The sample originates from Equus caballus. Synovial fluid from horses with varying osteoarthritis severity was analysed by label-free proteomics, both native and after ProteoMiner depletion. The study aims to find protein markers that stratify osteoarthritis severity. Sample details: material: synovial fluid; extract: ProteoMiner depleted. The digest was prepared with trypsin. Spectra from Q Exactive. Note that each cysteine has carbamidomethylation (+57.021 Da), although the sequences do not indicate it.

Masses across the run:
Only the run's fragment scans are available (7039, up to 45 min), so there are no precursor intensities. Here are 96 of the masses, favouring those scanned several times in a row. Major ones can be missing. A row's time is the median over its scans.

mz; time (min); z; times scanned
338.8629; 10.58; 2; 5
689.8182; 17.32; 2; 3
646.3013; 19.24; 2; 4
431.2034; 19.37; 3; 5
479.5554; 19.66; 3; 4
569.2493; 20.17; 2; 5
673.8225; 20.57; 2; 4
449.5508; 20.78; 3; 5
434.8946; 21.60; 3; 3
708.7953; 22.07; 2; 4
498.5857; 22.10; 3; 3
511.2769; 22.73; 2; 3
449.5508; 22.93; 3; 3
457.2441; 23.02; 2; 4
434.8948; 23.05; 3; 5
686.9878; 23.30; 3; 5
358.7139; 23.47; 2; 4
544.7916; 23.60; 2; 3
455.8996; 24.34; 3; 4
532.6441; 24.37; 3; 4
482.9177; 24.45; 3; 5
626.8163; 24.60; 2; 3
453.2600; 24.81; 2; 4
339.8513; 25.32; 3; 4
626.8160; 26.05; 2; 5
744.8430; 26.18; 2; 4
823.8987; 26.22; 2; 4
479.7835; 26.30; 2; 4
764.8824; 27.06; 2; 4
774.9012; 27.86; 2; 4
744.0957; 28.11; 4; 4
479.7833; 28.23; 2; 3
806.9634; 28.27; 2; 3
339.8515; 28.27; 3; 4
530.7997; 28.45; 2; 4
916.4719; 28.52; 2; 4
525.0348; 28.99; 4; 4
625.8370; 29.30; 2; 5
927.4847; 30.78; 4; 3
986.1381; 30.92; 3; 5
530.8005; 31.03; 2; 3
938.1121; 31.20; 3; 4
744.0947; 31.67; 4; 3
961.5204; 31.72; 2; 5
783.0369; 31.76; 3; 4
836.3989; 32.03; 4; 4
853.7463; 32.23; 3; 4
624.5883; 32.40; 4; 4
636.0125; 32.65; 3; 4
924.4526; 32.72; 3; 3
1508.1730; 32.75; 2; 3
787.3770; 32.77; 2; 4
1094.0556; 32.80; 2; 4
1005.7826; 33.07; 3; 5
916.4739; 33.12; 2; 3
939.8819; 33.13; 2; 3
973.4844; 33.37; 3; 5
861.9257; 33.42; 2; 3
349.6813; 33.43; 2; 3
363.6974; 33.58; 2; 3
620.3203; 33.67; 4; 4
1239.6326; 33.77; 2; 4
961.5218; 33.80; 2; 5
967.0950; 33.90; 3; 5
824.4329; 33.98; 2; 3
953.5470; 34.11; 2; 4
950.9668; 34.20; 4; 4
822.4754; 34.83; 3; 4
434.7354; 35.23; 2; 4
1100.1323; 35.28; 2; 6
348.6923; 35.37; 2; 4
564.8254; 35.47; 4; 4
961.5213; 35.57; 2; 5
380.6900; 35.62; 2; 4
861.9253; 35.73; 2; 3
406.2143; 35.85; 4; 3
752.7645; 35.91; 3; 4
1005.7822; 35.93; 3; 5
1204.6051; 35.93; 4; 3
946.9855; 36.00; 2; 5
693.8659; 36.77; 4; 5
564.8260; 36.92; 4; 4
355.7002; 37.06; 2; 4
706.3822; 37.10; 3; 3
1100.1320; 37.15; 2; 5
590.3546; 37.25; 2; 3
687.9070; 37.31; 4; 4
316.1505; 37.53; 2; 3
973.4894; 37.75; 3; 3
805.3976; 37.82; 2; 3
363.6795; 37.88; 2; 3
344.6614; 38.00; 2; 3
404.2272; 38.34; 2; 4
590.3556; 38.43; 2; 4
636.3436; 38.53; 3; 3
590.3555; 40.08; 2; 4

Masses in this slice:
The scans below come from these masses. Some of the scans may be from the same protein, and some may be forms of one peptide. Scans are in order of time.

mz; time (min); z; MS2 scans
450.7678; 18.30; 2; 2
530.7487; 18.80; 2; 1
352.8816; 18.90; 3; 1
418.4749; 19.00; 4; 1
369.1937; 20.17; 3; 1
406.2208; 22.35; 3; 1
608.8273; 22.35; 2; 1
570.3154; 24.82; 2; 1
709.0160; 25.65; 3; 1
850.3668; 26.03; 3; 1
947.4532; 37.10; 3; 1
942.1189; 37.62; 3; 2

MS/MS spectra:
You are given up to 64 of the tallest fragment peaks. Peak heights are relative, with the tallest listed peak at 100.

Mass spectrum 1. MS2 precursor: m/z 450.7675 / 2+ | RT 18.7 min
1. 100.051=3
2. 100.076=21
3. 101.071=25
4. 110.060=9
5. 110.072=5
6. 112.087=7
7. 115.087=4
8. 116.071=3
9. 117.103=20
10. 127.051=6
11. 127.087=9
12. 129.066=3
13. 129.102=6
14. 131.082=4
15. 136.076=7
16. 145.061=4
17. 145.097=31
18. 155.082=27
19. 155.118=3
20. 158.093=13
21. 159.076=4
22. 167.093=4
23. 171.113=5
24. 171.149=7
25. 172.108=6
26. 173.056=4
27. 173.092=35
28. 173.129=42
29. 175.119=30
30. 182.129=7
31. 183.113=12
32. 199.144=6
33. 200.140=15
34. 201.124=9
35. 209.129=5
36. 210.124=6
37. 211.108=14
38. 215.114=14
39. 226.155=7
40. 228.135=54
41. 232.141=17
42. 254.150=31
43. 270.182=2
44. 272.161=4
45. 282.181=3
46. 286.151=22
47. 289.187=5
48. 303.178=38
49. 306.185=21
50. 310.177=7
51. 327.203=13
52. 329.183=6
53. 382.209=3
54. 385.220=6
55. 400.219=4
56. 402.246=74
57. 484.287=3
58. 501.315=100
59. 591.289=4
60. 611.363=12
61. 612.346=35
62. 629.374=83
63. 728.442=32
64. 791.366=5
Annotation:
- y5, 501.315
- y6, 629.374
- y4, 402.246
- int. VQ, 228.135
- int. TV-CO, 173.129
- y3, 303.178
- y6-NH3, 612.346
- b2, 173.092
- y7, 728.442
- b3-H2O, 254.150
- a2, 145.097
- y1, 175.119
- b2-H2O, 155.082
- imm Q, 101.071
- y3-NH3, 286.151
- y2, 232.141
- int. VQ-CO, 200.140
- y2-NH3, 215.114
- y1-NH3, 158.093
- int. VQV, 327.203
- int. TV-H2O, 183.113
- int. TV, 201.124
- imm R-NH3, 112.087
- int. VV-CO, 171.149
- y4-NH3, 385.220
- int. TVQ, 329.183
- int. VV, 199.144
- int. VA, 171.113
- b4, 400.219
- b3, 272.161
- b4-H2O, 382.209
- int. AG, 129.066
- y5-NH3, 484.287
- int. VVA, 270.182
Possible identities:
#1 ATVQVVAGR [0.99]
From: Thiol proteinase inhibitor (KNG1, A0A5F5PUE2)

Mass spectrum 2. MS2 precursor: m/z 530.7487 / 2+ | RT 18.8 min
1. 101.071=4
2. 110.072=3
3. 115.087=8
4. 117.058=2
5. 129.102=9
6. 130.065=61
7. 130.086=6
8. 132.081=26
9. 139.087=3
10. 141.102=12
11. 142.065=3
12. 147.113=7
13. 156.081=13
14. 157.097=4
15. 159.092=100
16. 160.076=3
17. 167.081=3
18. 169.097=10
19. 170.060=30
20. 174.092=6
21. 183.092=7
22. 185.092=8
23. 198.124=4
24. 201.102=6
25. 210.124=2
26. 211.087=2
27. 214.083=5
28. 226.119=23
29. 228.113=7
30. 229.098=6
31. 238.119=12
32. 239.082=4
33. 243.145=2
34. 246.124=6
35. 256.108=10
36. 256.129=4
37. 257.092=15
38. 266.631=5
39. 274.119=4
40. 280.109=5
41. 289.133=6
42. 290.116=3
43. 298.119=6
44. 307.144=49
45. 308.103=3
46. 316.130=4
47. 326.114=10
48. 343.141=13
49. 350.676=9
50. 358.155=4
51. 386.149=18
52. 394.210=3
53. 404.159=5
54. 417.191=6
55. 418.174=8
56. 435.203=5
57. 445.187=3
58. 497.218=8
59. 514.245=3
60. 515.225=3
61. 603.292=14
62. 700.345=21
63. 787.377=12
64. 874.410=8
Annotation:
- imm W, 159.092
- y2, 307.144
- int. PQ, 226.119
- y6, 700.345
- int. PQC, 386.149
- y5, 603.292
- b3-H2O, 343.141
- int. PA-CO, 141.102
- int. SPA-H2O, 238.119
- y7, 787.377
- b2-H2O, 256.108
- int. PA, 169.097
- y1-H2O, 129.102
- y6(2+), 350.676
- y3-NH3, 418.174
- y8, 874.410
- int. SP, 185.092
- y1, 147.113
- a2, 246.124
- y2-H2O, 289.133
- y1-NH3, 130.086
- y3-H2O, 417.191
- y4(2+), 266.631
- y3, 435.203
- int. SP-CO, 157.097
- int. SPA, 256.129
- int. PQ-CO, 198.124
- imm Q, 101.071
- b2, 274.119
- y4-H2O, 514.245
- y4-NH3, 515.225
- int. PAPQ, 394.210
- y2-NH3, 290.116
- int. SP-H2O, 167.081
Possible identities:
#1 WSSPAPQCK [0.99]
From: Complement component 4 binding protein alpha (C4BPA, A0A3Q2HVB6)

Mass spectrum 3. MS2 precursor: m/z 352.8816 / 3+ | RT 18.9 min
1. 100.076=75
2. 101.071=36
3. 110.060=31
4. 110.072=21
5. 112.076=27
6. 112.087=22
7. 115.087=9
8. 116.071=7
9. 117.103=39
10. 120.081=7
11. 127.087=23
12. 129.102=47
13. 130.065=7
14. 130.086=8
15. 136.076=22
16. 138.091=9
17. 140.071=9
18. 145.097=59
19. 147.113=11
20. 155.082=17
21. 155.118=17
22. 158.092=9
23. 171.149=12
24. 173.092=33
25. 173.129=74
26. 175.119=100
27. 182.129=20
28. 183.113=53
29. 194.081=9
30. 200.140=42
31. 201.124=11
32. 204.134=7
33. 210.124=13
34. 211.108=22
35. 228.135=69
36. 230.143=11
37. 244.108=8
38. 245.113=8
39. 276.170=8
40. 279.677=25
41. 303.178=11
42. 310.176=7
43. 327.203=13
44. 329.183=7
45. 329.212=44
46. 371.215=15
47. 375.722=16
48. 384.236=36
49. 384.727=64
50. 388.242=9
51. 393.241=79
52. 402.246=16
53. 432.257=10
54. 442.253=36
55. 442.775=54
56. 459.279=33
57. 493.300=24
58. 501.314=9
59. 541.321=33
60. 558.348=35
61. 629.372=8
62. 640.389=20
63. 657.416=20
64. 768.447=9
Against scan 1, this peptide measures about 156.10 Da heavier. Shared peaks include that scan's b2 and y1. Shifted by that mass: that scan's y2 to 388.242 (y3 here), y3 to 459.279 (y4 here), y4 to 558.348 (y5 here), y5 to 657.416 (y6 here).
Annotation:
- y1, 175.119
- y7(2+), 393.241
- int. TV-CO, 173.129
- int. VQ, 228.135
- y7-NH3(2+), 384.727
- a2, 145.097
- y8(2+), 442.775
- int. TV-H2O, 183.113
- y6(2+), 329.212
- int. VQ-CO, 200.140
- imm Q, 101.071
- y4-NH3, 442.253
- int. VAGR, 384.236
- y5, 558.348
- y5-NH3, 541.321
- y4, 459.279
- b2, 173.092
- y5(2+), 279.677
- y9(2+), 493.300
- imm R-NH3, 112.087
- y6-NH3, 640.389
- y6, 657.416
- b2-H2O, 155.082
- y3-NH3, 371.215
- int. VQV, 327.203
- int. TV, 201.124
- y4(2+), 230.143
- y1-NH3, 158.092
- y3, 388.242
- y7-NH3, 768.447
- int. TVQ, 329.183
Possible identities:
#1 ATVQVVAGRR [0.99]
From: Thiol proteinase inhibitor (KNG1, A0A5F5PUE2)

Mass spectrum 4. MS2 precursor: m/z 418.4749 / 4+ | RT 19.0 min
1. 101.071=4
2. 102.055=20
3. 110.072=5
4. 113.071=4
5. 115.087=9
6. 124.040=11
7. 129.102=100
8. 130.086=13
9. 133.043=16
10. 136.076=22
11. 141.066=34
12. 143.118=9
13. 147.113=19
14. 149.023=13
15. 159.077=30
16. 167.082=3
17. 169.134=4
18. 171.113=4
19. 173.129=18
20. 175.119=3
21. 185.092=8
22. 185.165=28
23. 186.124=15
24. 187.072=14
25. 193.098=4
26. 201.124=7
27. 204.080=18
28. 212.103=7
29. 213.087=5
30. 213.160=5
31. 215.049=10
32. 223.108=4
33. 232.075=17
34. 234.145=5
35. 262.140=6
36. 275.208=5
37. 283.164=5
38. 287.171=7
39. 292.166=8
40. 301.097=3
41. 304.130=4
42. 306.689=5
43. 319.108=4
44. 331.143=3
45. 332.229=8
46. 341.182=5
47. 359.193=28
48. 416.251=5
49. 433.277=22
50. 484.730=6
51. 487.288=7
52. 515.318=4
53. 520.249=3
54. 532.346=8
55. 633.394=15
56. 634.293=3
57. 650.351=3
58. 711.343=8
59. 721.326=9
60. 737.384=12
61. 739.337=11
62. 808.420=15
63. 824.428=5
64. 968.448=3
Annotation:
- y1-H2O, 129.102
- a2, 159.077
- imm Y, 136.076
- y4, 433.277
- imm E, 102.055
- y1, 147.113
- y6, 633.394
- b2, 187.072
- y1-NH3, 130.086
- y3, 332.229
- y5, 532.346
- int. TGK, 287.171
- y4-NH3, 416.251
- y2, 275.208
- y5-NH3, 515.318
Possible identities:
#1 GESYRGTSSITVTGKK [0.90]
From: Plasminogen (PLG, A0A9L0SQ87)
Likely co-fragmented peptide: IVACASYKPDK/3 at m/z 417.89, with b2 213.160, y2 262.140, y3 359.193, y4 487.288, y5 650.351, y6 737.384, y7 808.420, y8 968.448

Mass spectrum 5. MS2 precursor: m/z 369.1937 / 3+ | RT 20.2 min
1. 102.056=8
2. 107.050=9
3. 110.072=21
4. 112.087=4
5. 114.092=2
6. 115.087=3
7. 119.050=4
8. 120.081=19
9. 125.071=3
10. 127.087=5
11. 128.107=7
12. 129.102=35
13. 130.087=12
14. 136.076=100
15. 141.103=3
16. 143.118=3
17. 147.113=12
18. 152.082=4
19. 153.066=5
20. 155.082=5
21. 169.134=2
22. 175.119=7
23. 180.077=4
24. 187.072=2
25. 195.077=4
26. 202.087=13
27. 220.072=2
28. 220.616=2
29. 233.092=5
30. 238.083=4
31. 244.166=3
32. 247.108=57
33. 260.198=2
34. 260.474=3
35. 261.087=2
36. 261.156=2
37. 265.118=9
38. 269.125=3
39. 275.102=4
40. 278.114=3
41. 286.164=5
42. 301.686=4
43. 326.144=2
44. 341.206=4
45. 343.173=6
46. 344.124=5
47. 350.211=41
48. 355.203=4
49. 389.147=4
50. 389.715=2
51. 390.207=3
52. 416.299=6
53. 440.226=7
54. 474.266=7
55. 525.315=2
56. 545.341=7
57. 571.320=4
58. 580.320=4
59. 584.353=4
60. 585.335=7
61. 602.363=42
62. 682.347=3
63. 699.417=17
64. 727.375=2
Annotation:
- imm Y, 136.076
- y5, 602.363
- y6(2+), 350.211
- y1-H2O, 129.102
- y6, 699.417
- y1, 147.113
- y1-NH3, 130.087
- a2, 265.118
- a1, 102.056
- y4, 545.341
- int. PGER, 440.226
- y5-NH3, 585.335
- int. GER, 343.173
- y3, 416.299
- int. PG, 155.082
- int. PG-CO, 127.087
- y5-H2O, 584.353
- y6-H2O(2+), 341.206
- b2-H2O, 275.102
- imm R-NH3, 112.087
- y5(2+), 301.686
- b3-H2O, 389.147
- int. YN, 278.114
- int. NPG, 269.125
- y2, 260.198
- int. GE, 187.072
Possible identities:
#1 EYNPGERIK [0.99]
From: C4a anaphylatoxin (LOC100059239, A0A9L0R7H5)

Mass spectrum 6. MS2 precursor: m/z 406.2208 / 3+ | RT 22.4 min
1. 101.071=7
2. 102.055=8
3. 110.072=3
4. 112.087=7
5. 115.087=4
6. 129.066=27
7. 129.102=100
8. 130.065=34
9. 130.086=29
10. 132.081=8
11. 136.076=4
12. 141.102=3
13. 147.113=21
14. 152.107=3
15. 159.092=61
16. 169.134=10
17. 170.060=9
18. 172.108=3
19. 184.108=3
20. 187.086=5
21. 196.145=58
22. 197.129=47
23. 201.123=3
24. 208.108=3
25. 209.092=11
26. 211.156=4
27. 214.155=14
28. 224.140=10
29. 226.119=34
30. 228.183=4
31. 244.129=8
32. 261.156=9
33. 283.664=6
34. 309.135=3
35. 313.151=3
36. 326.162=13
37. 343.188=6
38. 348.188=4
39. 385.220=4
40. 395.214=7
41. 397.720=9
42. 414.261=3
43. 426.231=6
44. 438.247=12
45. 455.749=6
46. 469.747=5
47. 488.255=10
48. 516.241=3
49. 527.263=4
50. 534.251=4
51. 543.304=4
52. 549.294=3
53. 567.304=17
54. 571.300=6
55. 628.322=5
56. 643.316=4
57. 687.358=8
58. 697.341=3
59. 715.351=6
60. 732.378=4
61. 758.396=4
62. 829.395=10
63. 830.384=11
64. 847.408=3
Annotation:
- y1-H2O, 129.102
- imm W, 159.092
- y1-NH3, 130.086
- y1, 147.113
- b4-NH3, 567.304
- a2, 214.155
- b2-H2O, 224.140
- y8(2+), 488.255
- y2, 261.156
- b6-H2O(2+), 397.720
- y2-NH3, 244.129
- imm E, 102.055
- y7(2+), 395.214
- a1, 101.071
- imm R-NH3, 112.087
- b4-H2O(2+), 283.664
- b7-H2O(2+), 426.231
- int. WRVE, 571.300
- b8-H2O(2+), 469.747
- y5, 534.251
- b9-NH3(2+), 527.263
- y3, 348.188
- int. RVE, 385.220
- y5-H2O, 516.241
Possible identities:
#1 QIWRVEGSNK [0.99]
From: Gelsolin (GSN, Q28372)

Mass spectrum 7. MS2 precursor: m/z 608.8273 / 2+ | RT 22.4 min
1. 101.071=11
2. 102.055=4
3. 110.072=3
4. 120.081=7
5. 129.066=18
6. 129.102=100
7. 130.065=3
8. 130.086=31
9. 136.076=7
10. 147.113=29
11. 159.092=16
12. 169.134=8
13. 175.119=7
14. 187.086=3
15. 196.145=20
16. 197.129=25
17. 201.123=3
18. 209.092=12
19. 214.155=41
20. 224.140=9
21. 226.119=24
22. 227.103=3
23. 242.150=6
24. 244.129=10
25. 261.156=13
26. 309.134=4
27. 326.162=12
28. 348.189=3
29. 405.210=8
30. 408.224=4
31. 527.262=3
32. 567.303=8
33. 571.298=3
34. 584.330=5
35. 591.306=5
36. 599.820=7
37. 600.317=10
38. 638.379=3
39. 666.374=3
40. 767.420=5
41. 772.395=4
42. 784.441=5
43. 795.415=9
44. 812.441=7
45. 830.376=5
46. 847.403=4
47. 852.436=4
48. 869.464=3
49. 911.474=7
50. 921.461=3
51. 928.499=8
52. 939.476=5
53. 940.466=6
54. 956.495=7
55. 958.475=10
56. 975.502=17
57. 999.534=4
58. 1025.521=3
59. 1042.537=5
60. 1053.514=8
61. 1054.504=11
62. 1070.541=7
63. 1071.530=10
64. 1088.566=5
Same neutral mass as scan 6, in a different charge state and at about the same time. Shared peaks include scan 6's y1, y2 and y3.
Annotation:
- y1-H2O, 129.102
- a2, 214.155
- y1-NH3, 130.086
- y1, 147.113
- y8, 975.502
- imm W, 159.092
- y2, 261.156
- a1, 101.071
- parent-NH3(2+), 600.317
- y8-NH3, 958.475
- y2-NH3, 244.129
- b6-NH3, 795.415
- b2-H2O, 224.140
- a8, 928.499
- b9-NH3, 1053.514
- b4-NH3, 567.303
- y4, 405.210
- b6, 812.441
- b9, 1070.541
- b8, 956.495
- parent-H2O(2+), 599.820
- b2, 242.150
- b8-NH3, 939.476
- b4, 584.330
- a9, 1042.537
- b7-NH3, 852.436
- y7-NH3, 772.395
- imm E, 102.055
- b9-NH3(2+), 527.262
- b5-NH3, 666.374
- y3, 348.189
- int. WRVE, 571.298
- b7, 869.464
Possible identities:
#1 QIWRVEGSNK [0.99]
From: Gelsolin (GSN, Q28372)

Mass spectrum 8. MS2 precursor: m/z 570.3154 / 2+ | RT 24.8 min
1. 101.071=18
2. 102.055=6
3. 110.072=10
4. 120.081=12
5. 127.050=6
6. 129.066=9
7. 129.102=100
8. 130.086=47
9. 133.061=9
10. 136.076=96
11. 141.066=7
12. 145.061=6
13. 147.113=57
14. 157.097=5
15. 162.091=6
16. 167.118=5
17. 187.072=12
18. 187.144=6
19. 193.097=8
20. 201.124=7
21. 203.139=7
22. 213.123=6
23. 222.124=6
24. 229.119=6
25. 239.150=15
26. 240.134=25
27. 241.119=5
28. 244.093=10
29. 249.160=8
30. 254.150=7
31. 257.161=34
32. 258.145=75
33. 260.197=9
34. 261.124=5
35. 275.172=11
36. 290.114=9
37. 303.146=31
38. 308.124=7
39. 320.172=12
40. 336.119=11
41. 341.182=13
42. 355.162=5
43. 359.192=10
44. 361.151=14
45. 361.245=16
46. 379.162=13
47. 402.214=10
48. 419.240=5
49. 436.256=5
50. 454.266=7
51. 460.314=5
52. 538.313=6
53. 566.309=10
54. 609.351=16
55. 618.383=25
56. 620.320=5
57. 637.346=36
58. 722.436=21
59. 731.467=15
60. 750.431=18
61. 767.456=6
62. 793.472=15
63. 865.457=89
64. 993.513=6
Annotation:
- y1-H2O, 129.102
- imm Y, 136.076
- b7, 865.457
- y2-NH3, 258.145
- y1, 147.113
- y1-NH3, 130.086
- b5, 637.346
- y2-H2O, 257.161
- b2-NH3, 303.146
- a6, 722.436
- b6, 750.431
- imm Q, 101.071
- a5, 609.351
- b2, 320.172
- imm F, 120.081
- y2, 275.172
- int. DQ, 244.093
- b3-NH3, 402.214
- b4, 566.309
- int. LD-CO, 201.124
- b8, 993.513
- a4, 538.313
- int. LD, 229.119
- b5-NH3, 620.320
- b3, 419.240
Possible identities:
#1 YRVFALDQK [0.99]
From: C4a anaphylatoxin (LOC100059239, A0A9L0R7H5)

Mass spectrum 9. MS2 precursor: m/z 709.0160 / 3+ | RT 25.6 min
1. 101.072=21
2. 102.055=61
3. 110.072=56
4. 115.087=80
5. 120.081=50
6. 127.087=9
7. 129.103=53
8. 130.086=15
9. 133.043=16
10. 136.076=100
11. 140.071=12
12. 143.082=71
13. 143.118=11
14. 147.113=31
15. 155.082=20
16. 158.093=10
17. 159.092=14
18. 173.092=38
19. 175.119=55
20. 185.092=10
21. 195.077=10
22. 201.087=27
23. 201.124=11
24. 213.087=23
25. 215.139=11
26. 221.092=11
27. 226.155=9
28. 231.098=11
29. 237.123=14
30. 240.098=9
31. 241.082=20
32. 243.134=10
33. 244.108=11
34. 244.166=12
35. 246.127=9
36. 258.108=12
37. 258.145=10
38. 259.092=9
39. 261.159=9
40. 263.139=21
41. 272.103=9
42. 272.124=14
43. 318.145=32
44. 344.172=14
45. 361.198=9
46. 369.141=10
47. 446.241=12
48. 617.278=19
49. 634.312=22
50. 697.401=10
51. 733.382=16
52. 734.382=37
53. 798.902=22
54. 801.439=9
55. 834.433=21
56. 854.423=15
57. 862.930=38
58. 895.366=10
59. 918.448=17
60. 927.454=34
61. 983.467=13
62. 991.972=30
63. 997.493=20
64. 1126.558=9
Annotation:
- imm Y, 136.076
- a2, 115.087
- b2, 143.082
- imm E, 102.055
- y1, 175.119
- y13(2+), 862.930
- int. AE-CO, 173.092
- y11(2+), 734.382
- y14(2+), 927.454
- y15(2+), 991.972
- int. AE, 201.087
- y4, 634.312
- y12(2+), 798.902
- imm Q, 101.072
- y6, 834.433
- y7, 997.493
- int. EE-H2O, 241.082
- y14-H2O(2+), 918.448
- y5, 733.382
- imm C(cam), 133.043
- y13-NH3(2+), 854.423
- imm W, 159.092
- y2-NH3, 344.172
- b3, 272.124
- y15-NH3(2+), 983.467
- int. EQ, 258.108
- int. TV, 201.124
- int. EE-CO, 231.098
- y1-NH3, 158.093
- int. EE, 259.092
- y2, 361.198
- int. EQ-H2O, 240.098
Possible identities:
#1 AAEEQESRVQYTVCIWR [0.90]
From: C4a anaphylatoxin (LOC100059239, A0A9L0R7H5)

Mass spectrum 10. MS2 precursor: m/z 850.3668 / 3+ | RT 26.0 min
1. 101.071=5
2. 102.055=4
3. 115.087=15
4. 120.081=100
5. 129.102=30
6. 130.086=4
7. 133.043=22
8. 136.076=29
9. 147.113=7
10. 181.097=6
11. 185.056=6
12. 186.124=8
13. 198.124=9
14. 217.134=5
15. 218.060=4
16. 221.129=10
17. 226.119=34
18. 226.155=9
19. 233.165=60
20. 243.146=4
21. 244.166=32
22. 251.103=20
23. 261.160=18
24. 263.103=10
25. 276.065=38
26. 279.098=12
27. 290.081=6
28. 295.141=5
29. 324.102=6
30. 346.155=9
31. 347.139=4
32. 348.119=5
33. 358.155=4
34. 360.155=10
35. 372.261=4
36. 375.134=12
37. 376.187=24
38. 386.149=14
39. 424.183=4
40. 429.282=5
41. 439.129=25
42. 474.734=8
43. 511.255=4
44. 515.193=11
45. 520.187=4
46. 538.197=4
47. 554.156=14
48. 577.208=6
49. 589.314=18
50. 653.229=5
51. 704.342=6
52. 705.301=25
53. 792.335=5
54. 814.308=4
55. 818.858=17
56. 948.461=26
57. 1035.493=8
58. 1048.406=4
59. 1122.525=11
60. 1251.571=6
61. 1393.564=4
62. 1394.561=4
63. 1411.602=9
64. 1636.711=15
Annotation:
- imm F, 120.081
- a2, 233.165
- int. CD, 276.065
- int. PQ, 226.119
- y2, 244.166
- y1-H2O, 129.102
- imm Y, 136.076
- y8, 948.461
- int. DYC, 439.129
- int. PFDCGK, 705.301
- b3, 376.187
- imm C(cam), 133.043
- int. DY-CO, 251.103
- y5, 589.314
- b2, 261.160
- y14(2+), 818.858
- y14, 1636.711
- int. PQC, 386.149
- int. DYCD, 554.156
- int. CDV, 375.134
- int. DY, 279.098
- y10, 1122.525
- int. PQCE, 515.193
- int. FD, 263.103
- int. PFD, 360.155
- y2-H2O, 226.155
- y12, 1411.602
- int. CGK, 346.155
- int. PQ-CO, 198.124
- int. GK, 186.124
- y8(2+), 474.734
- y9, 1035.493
- y1, 147.113
- y6, 704.342
- int. PFDCG, 577.208
- int. YC, 324.102
- y11, 1251.571
- int. CE, 290.081
- imm Q, 101.071
- y4, 429.282
- imm E, 102.055
- y12-NH3, 1394.561
- y3, 372.261
- b6, 814.308
- int. PFDC, 520.187
- int. CG, 218.060
- int. YCDV, 538.197
- y1-NH3, 130.086
Possible identities:
#1 LFDYCDVPQCESSPFDCGKPK [0.99]
From: Plasminogen (PLG, A0A9L0SQ87)

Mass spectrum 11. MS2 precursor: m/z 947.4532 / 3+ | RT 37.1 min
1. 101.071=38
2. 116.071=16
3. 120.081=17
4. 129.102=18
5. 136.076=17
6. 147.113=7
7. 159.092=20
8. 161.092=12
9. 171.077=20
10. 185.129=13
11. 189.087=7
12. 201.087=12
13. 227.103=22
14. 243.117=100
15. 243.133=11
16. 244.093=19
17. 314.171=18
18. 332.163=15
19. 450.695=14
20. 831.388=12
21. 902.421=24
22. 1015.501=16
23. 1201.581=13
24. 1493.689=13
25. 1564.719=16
Annotation:
- imm Q, 101.071
- y8, 902.421
- imm W, 159.092
- b2-H2O, 171.077
- int. ALE, 314.171
- y1-H2O, 129.102
- imm Y, 136.076
- y13, 1564.719
- y9, 1015.501
- int. M(ox)AL, 332.163
- y10, 1201.581
- y12, 1493.689
- y7, 831.388
- a2, 161.092
- b2, 189.087
- y1, 147.113
Possible identities:
#1 STQDTVM(ox)ALEALAEYWIASHTTEEK [0.90]
From: C4a anaphylatoxin (LOC100059239, A0A9L0R7H5)

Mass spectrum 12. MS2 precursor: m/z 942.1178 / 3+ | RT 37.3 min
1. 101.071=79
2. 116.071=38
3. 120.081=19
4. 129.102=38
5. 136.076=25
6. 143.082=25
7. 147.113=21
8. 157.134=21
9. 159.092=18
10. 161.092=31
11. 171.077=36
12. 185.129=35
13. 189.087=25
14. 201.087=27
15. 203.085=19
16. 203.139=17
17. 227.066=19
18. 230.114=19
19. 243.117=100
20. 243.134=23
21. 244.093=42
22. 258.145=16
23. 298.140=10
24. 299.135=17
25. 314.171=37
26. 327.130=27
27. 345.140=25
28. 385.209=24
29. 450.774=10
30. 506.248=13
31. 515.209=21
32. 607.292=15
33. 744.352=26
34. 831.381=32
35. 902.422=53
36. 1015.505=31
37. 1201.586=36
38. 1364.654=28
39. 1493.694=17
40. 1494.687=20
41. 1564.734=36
Relative to scan 11, this peptide measures about 16.01 Da lighter. Shared peaks include that scan's b2, y1, y7, y8, y9, y10, y12 and y13.
Annotation:
- imm Q, 101.071
- y8, 902.422
- int. QD, 244.093
- y1-H2O, 129.102
- int. ALE, 314.171
- y10, 1201.586
- y13, 1564.734
- b2-H2O, 171.077
- int. AL, 185.129
- y7, 831.381
- a2, 161.092
- y9, 1015.505
- y11, 1364.654
- int. TQD-H2O, 327.130
- int. EA, 201.087
- y6, 744.352
- b2, 189.087
- int. TQD, 345.140
- imm Y, 136.076
- int. ALEA, 385.209
- int. LE, 243.134
- int. AL-CO, 157.134
- y1, 147.113
- b5-H2O, 515.209
- y12 iso1, 1494.687
- int. TQ, 230.114
- int. MA, 203.085
- imm W, 159.092
- b3-H2O, 299.135
- y12, 1493.694
- y2-H2O, 258.145
- y5, 607.292
- y4, 506.248
Possible identities:
#1 STQDTVMALEALAEYWIASHTTEEK [0.99]
From: C4a anaphylatoxin (LOC100059239, A0A9L0R7H5)

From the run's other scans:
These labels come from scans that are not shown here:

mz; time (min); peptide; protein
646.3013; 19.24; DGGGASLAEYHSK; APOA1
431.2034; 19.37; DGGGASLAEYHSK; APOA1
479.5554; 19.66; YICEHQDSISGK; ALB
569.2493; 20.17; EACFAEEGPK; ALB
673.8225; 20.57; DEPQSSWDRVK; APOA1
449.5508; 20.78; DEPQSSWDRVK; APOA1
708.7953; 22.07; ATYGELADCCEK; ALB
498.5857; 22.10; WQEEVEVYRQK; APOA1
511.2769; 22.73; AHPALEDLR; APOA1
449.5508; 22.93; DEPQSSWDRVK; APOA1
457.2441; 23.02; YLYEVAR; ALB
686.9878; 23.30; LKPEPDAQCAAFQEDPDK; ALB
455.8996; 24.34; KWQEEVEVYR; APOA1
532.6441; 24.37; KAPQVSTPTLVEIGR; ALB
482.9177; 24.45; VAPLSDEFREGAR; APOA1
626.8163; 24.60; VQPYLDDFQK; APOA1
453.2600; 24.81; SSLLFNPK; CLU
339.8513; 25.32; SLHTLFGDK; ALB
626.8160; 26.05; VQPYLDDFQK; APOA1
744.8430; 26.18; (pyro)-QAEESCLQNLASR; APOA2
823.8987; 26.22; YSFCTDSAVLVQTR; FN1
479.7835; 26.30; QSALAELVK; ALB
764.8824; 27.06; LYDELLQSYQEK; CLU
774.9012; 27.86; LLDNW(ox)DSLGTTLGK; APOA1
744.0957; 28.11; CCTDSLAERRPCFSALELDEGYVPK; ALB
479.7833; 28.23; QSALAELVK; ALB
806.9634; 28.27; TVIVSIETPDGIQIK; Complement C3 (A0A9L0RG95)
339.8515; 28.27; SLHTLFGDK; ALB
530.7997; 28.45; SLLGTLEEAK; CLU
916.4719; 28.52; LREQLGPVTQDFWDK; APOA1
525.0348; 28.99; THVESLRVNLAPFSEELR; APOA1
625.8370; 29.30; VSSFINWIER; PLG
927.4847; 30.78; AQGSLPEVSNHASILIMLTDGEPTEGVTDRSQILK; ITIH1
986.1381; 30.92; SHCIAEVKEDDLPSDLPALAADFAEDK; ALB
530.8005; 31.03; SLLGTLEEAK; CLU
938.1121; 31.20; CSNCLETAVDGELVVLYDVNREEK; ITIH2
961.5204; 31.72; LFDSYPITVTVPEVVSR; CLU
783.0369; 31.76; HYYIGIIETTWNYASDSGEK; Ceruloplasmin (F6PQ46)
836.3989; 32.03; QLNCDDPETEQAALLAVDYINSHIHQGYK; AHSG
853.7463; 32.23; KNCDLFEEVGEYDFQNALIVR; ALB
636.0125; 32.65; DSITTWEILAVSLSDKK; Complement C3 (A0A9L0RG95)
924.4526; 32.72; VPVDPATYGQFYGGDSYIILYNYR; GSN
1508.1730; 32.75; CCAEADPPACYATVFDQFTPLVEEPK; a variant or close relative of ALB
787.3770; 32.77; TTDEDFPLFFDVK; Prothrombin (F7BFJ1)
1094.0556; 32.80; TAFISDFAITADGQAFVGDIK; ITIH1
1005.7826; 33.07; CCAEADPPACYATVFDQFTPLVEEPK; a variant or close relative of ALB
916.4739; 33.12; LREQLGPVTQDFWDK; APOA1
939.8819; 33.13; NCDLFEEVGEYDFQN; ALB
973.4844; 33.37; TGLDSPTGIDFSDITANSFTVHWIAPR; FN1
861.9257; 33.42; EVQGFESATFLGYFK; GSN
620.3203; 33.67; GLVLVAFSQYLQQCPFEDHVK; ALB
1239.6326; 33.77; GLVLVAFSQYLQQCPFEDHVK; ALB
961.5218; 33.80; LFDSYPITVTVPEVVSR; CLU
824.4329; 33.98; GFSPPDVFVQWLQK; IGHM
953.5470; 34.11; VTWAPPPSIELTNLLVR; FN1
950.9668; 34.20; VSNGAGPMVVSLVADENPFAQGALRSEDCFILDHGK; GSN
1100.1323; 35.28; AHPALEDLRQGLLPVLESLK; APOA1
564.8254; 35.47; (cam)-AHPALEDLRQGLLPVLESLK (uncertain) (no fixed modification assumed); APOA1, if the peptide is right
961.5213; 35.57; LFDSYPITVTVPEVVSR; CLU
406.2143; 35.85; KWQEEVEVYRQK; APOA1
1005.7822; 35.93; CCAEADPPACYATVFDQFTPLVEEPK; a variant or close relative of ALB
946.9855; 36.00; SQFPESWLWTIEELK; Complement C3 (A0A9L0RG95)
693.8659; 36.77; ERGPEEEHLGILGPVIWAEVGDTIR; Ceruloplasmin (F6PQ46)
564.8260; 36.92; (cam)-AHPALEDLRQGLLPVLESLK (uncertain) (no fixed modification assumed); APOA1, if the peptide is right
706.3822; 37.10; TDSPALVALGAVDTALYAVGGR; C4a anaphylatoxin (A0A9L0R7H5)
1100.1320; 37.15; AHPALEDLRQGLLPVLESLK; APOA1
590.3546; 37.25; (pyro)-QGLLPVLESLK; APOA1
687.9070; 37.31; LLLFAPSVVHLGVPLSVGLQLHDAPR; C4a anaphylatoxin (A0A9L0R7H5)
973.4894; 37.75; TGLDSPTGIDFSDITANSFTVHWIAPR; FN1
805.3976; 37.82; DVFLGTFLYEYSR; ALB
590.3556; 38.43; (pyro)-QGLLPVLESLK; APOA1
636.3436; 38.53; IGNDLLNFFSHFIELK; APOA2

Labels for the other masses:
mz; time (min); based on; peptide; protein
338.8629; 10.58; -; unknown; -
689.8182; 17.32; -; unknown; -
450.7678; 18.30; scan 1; ATVQVVAGR; KNG1
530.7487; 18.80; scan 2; WSSPAPQCK; C4BPA
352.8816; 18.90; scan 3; ATVQVVAGRR; KNG1
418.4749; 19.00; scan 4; GESYRGTSSITVTGKK; PLG
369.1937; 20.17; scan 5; EYNPGERIK; C4a anaphylatoxin (A0A9L0R7H5)
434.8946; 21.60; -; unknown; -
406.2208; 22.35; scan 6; QIWRVEGSNK; GSN
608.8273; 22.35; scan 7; QIWRVEGSNK; GSN
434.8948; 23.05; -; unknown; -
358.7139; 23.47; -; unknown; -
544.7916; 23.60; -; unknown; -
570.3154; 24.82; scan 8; YRVFALDQK; C4a anaphylatoxin (A0A9L0R7H5)
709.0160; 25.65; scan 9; AAEEQESRVQYTVCIWR; C4a anaphylatoxin (A0A9L0R7H5)
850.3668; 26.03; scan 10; LFDYCDVPQCESSPFDCGKPK; PLG
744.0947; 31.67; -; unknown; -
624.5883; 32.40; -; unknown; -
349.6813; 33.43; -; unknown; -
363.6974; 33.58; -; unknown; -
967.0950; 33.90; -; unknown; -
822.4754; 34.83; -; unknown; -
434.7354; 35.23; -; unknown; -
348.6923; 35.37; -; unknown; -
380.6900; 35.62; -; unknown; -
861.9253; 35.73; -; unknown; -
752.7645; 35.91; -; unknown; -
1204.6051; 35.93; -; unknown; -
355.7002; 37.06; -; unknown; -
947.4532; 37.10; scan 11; STQDTVM(ox)ALEALAEYWIASHTTEEK; C4a anaphylatoxin (A0A9L0R7H5)
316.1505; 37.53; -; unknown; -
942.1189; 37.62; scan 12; STQDTVMALEALAEYWIASHTTEEK; C4a anaphylatoxin (A0A9L0R7H5)
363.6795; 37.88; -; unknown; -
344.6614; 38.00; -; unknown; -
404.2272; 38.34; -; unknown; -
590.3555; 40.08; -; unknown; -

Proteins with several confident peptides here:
- Scans 1 and 3: 2 peptides of Thiol proteinase inhibitor (KNG1, A0A5F5PUE2). These scans cover residues 309-318 of its 653 residues.
- Scans 4 and 10: 2 peptides of Plasminogen (PLG, A0A9L0SQ87). These scans cover residues 449-464 and 619-639 of its 878 residues.
- Scans 5, 8, 9, 11 and 12: 4 peptides of C4a anaphylatoxin (LOC100059239, A0A9L0R7H5). These scans cover residues 158-166, 580-588, 1301-1325 and 1458-1474 of its 1744 residues.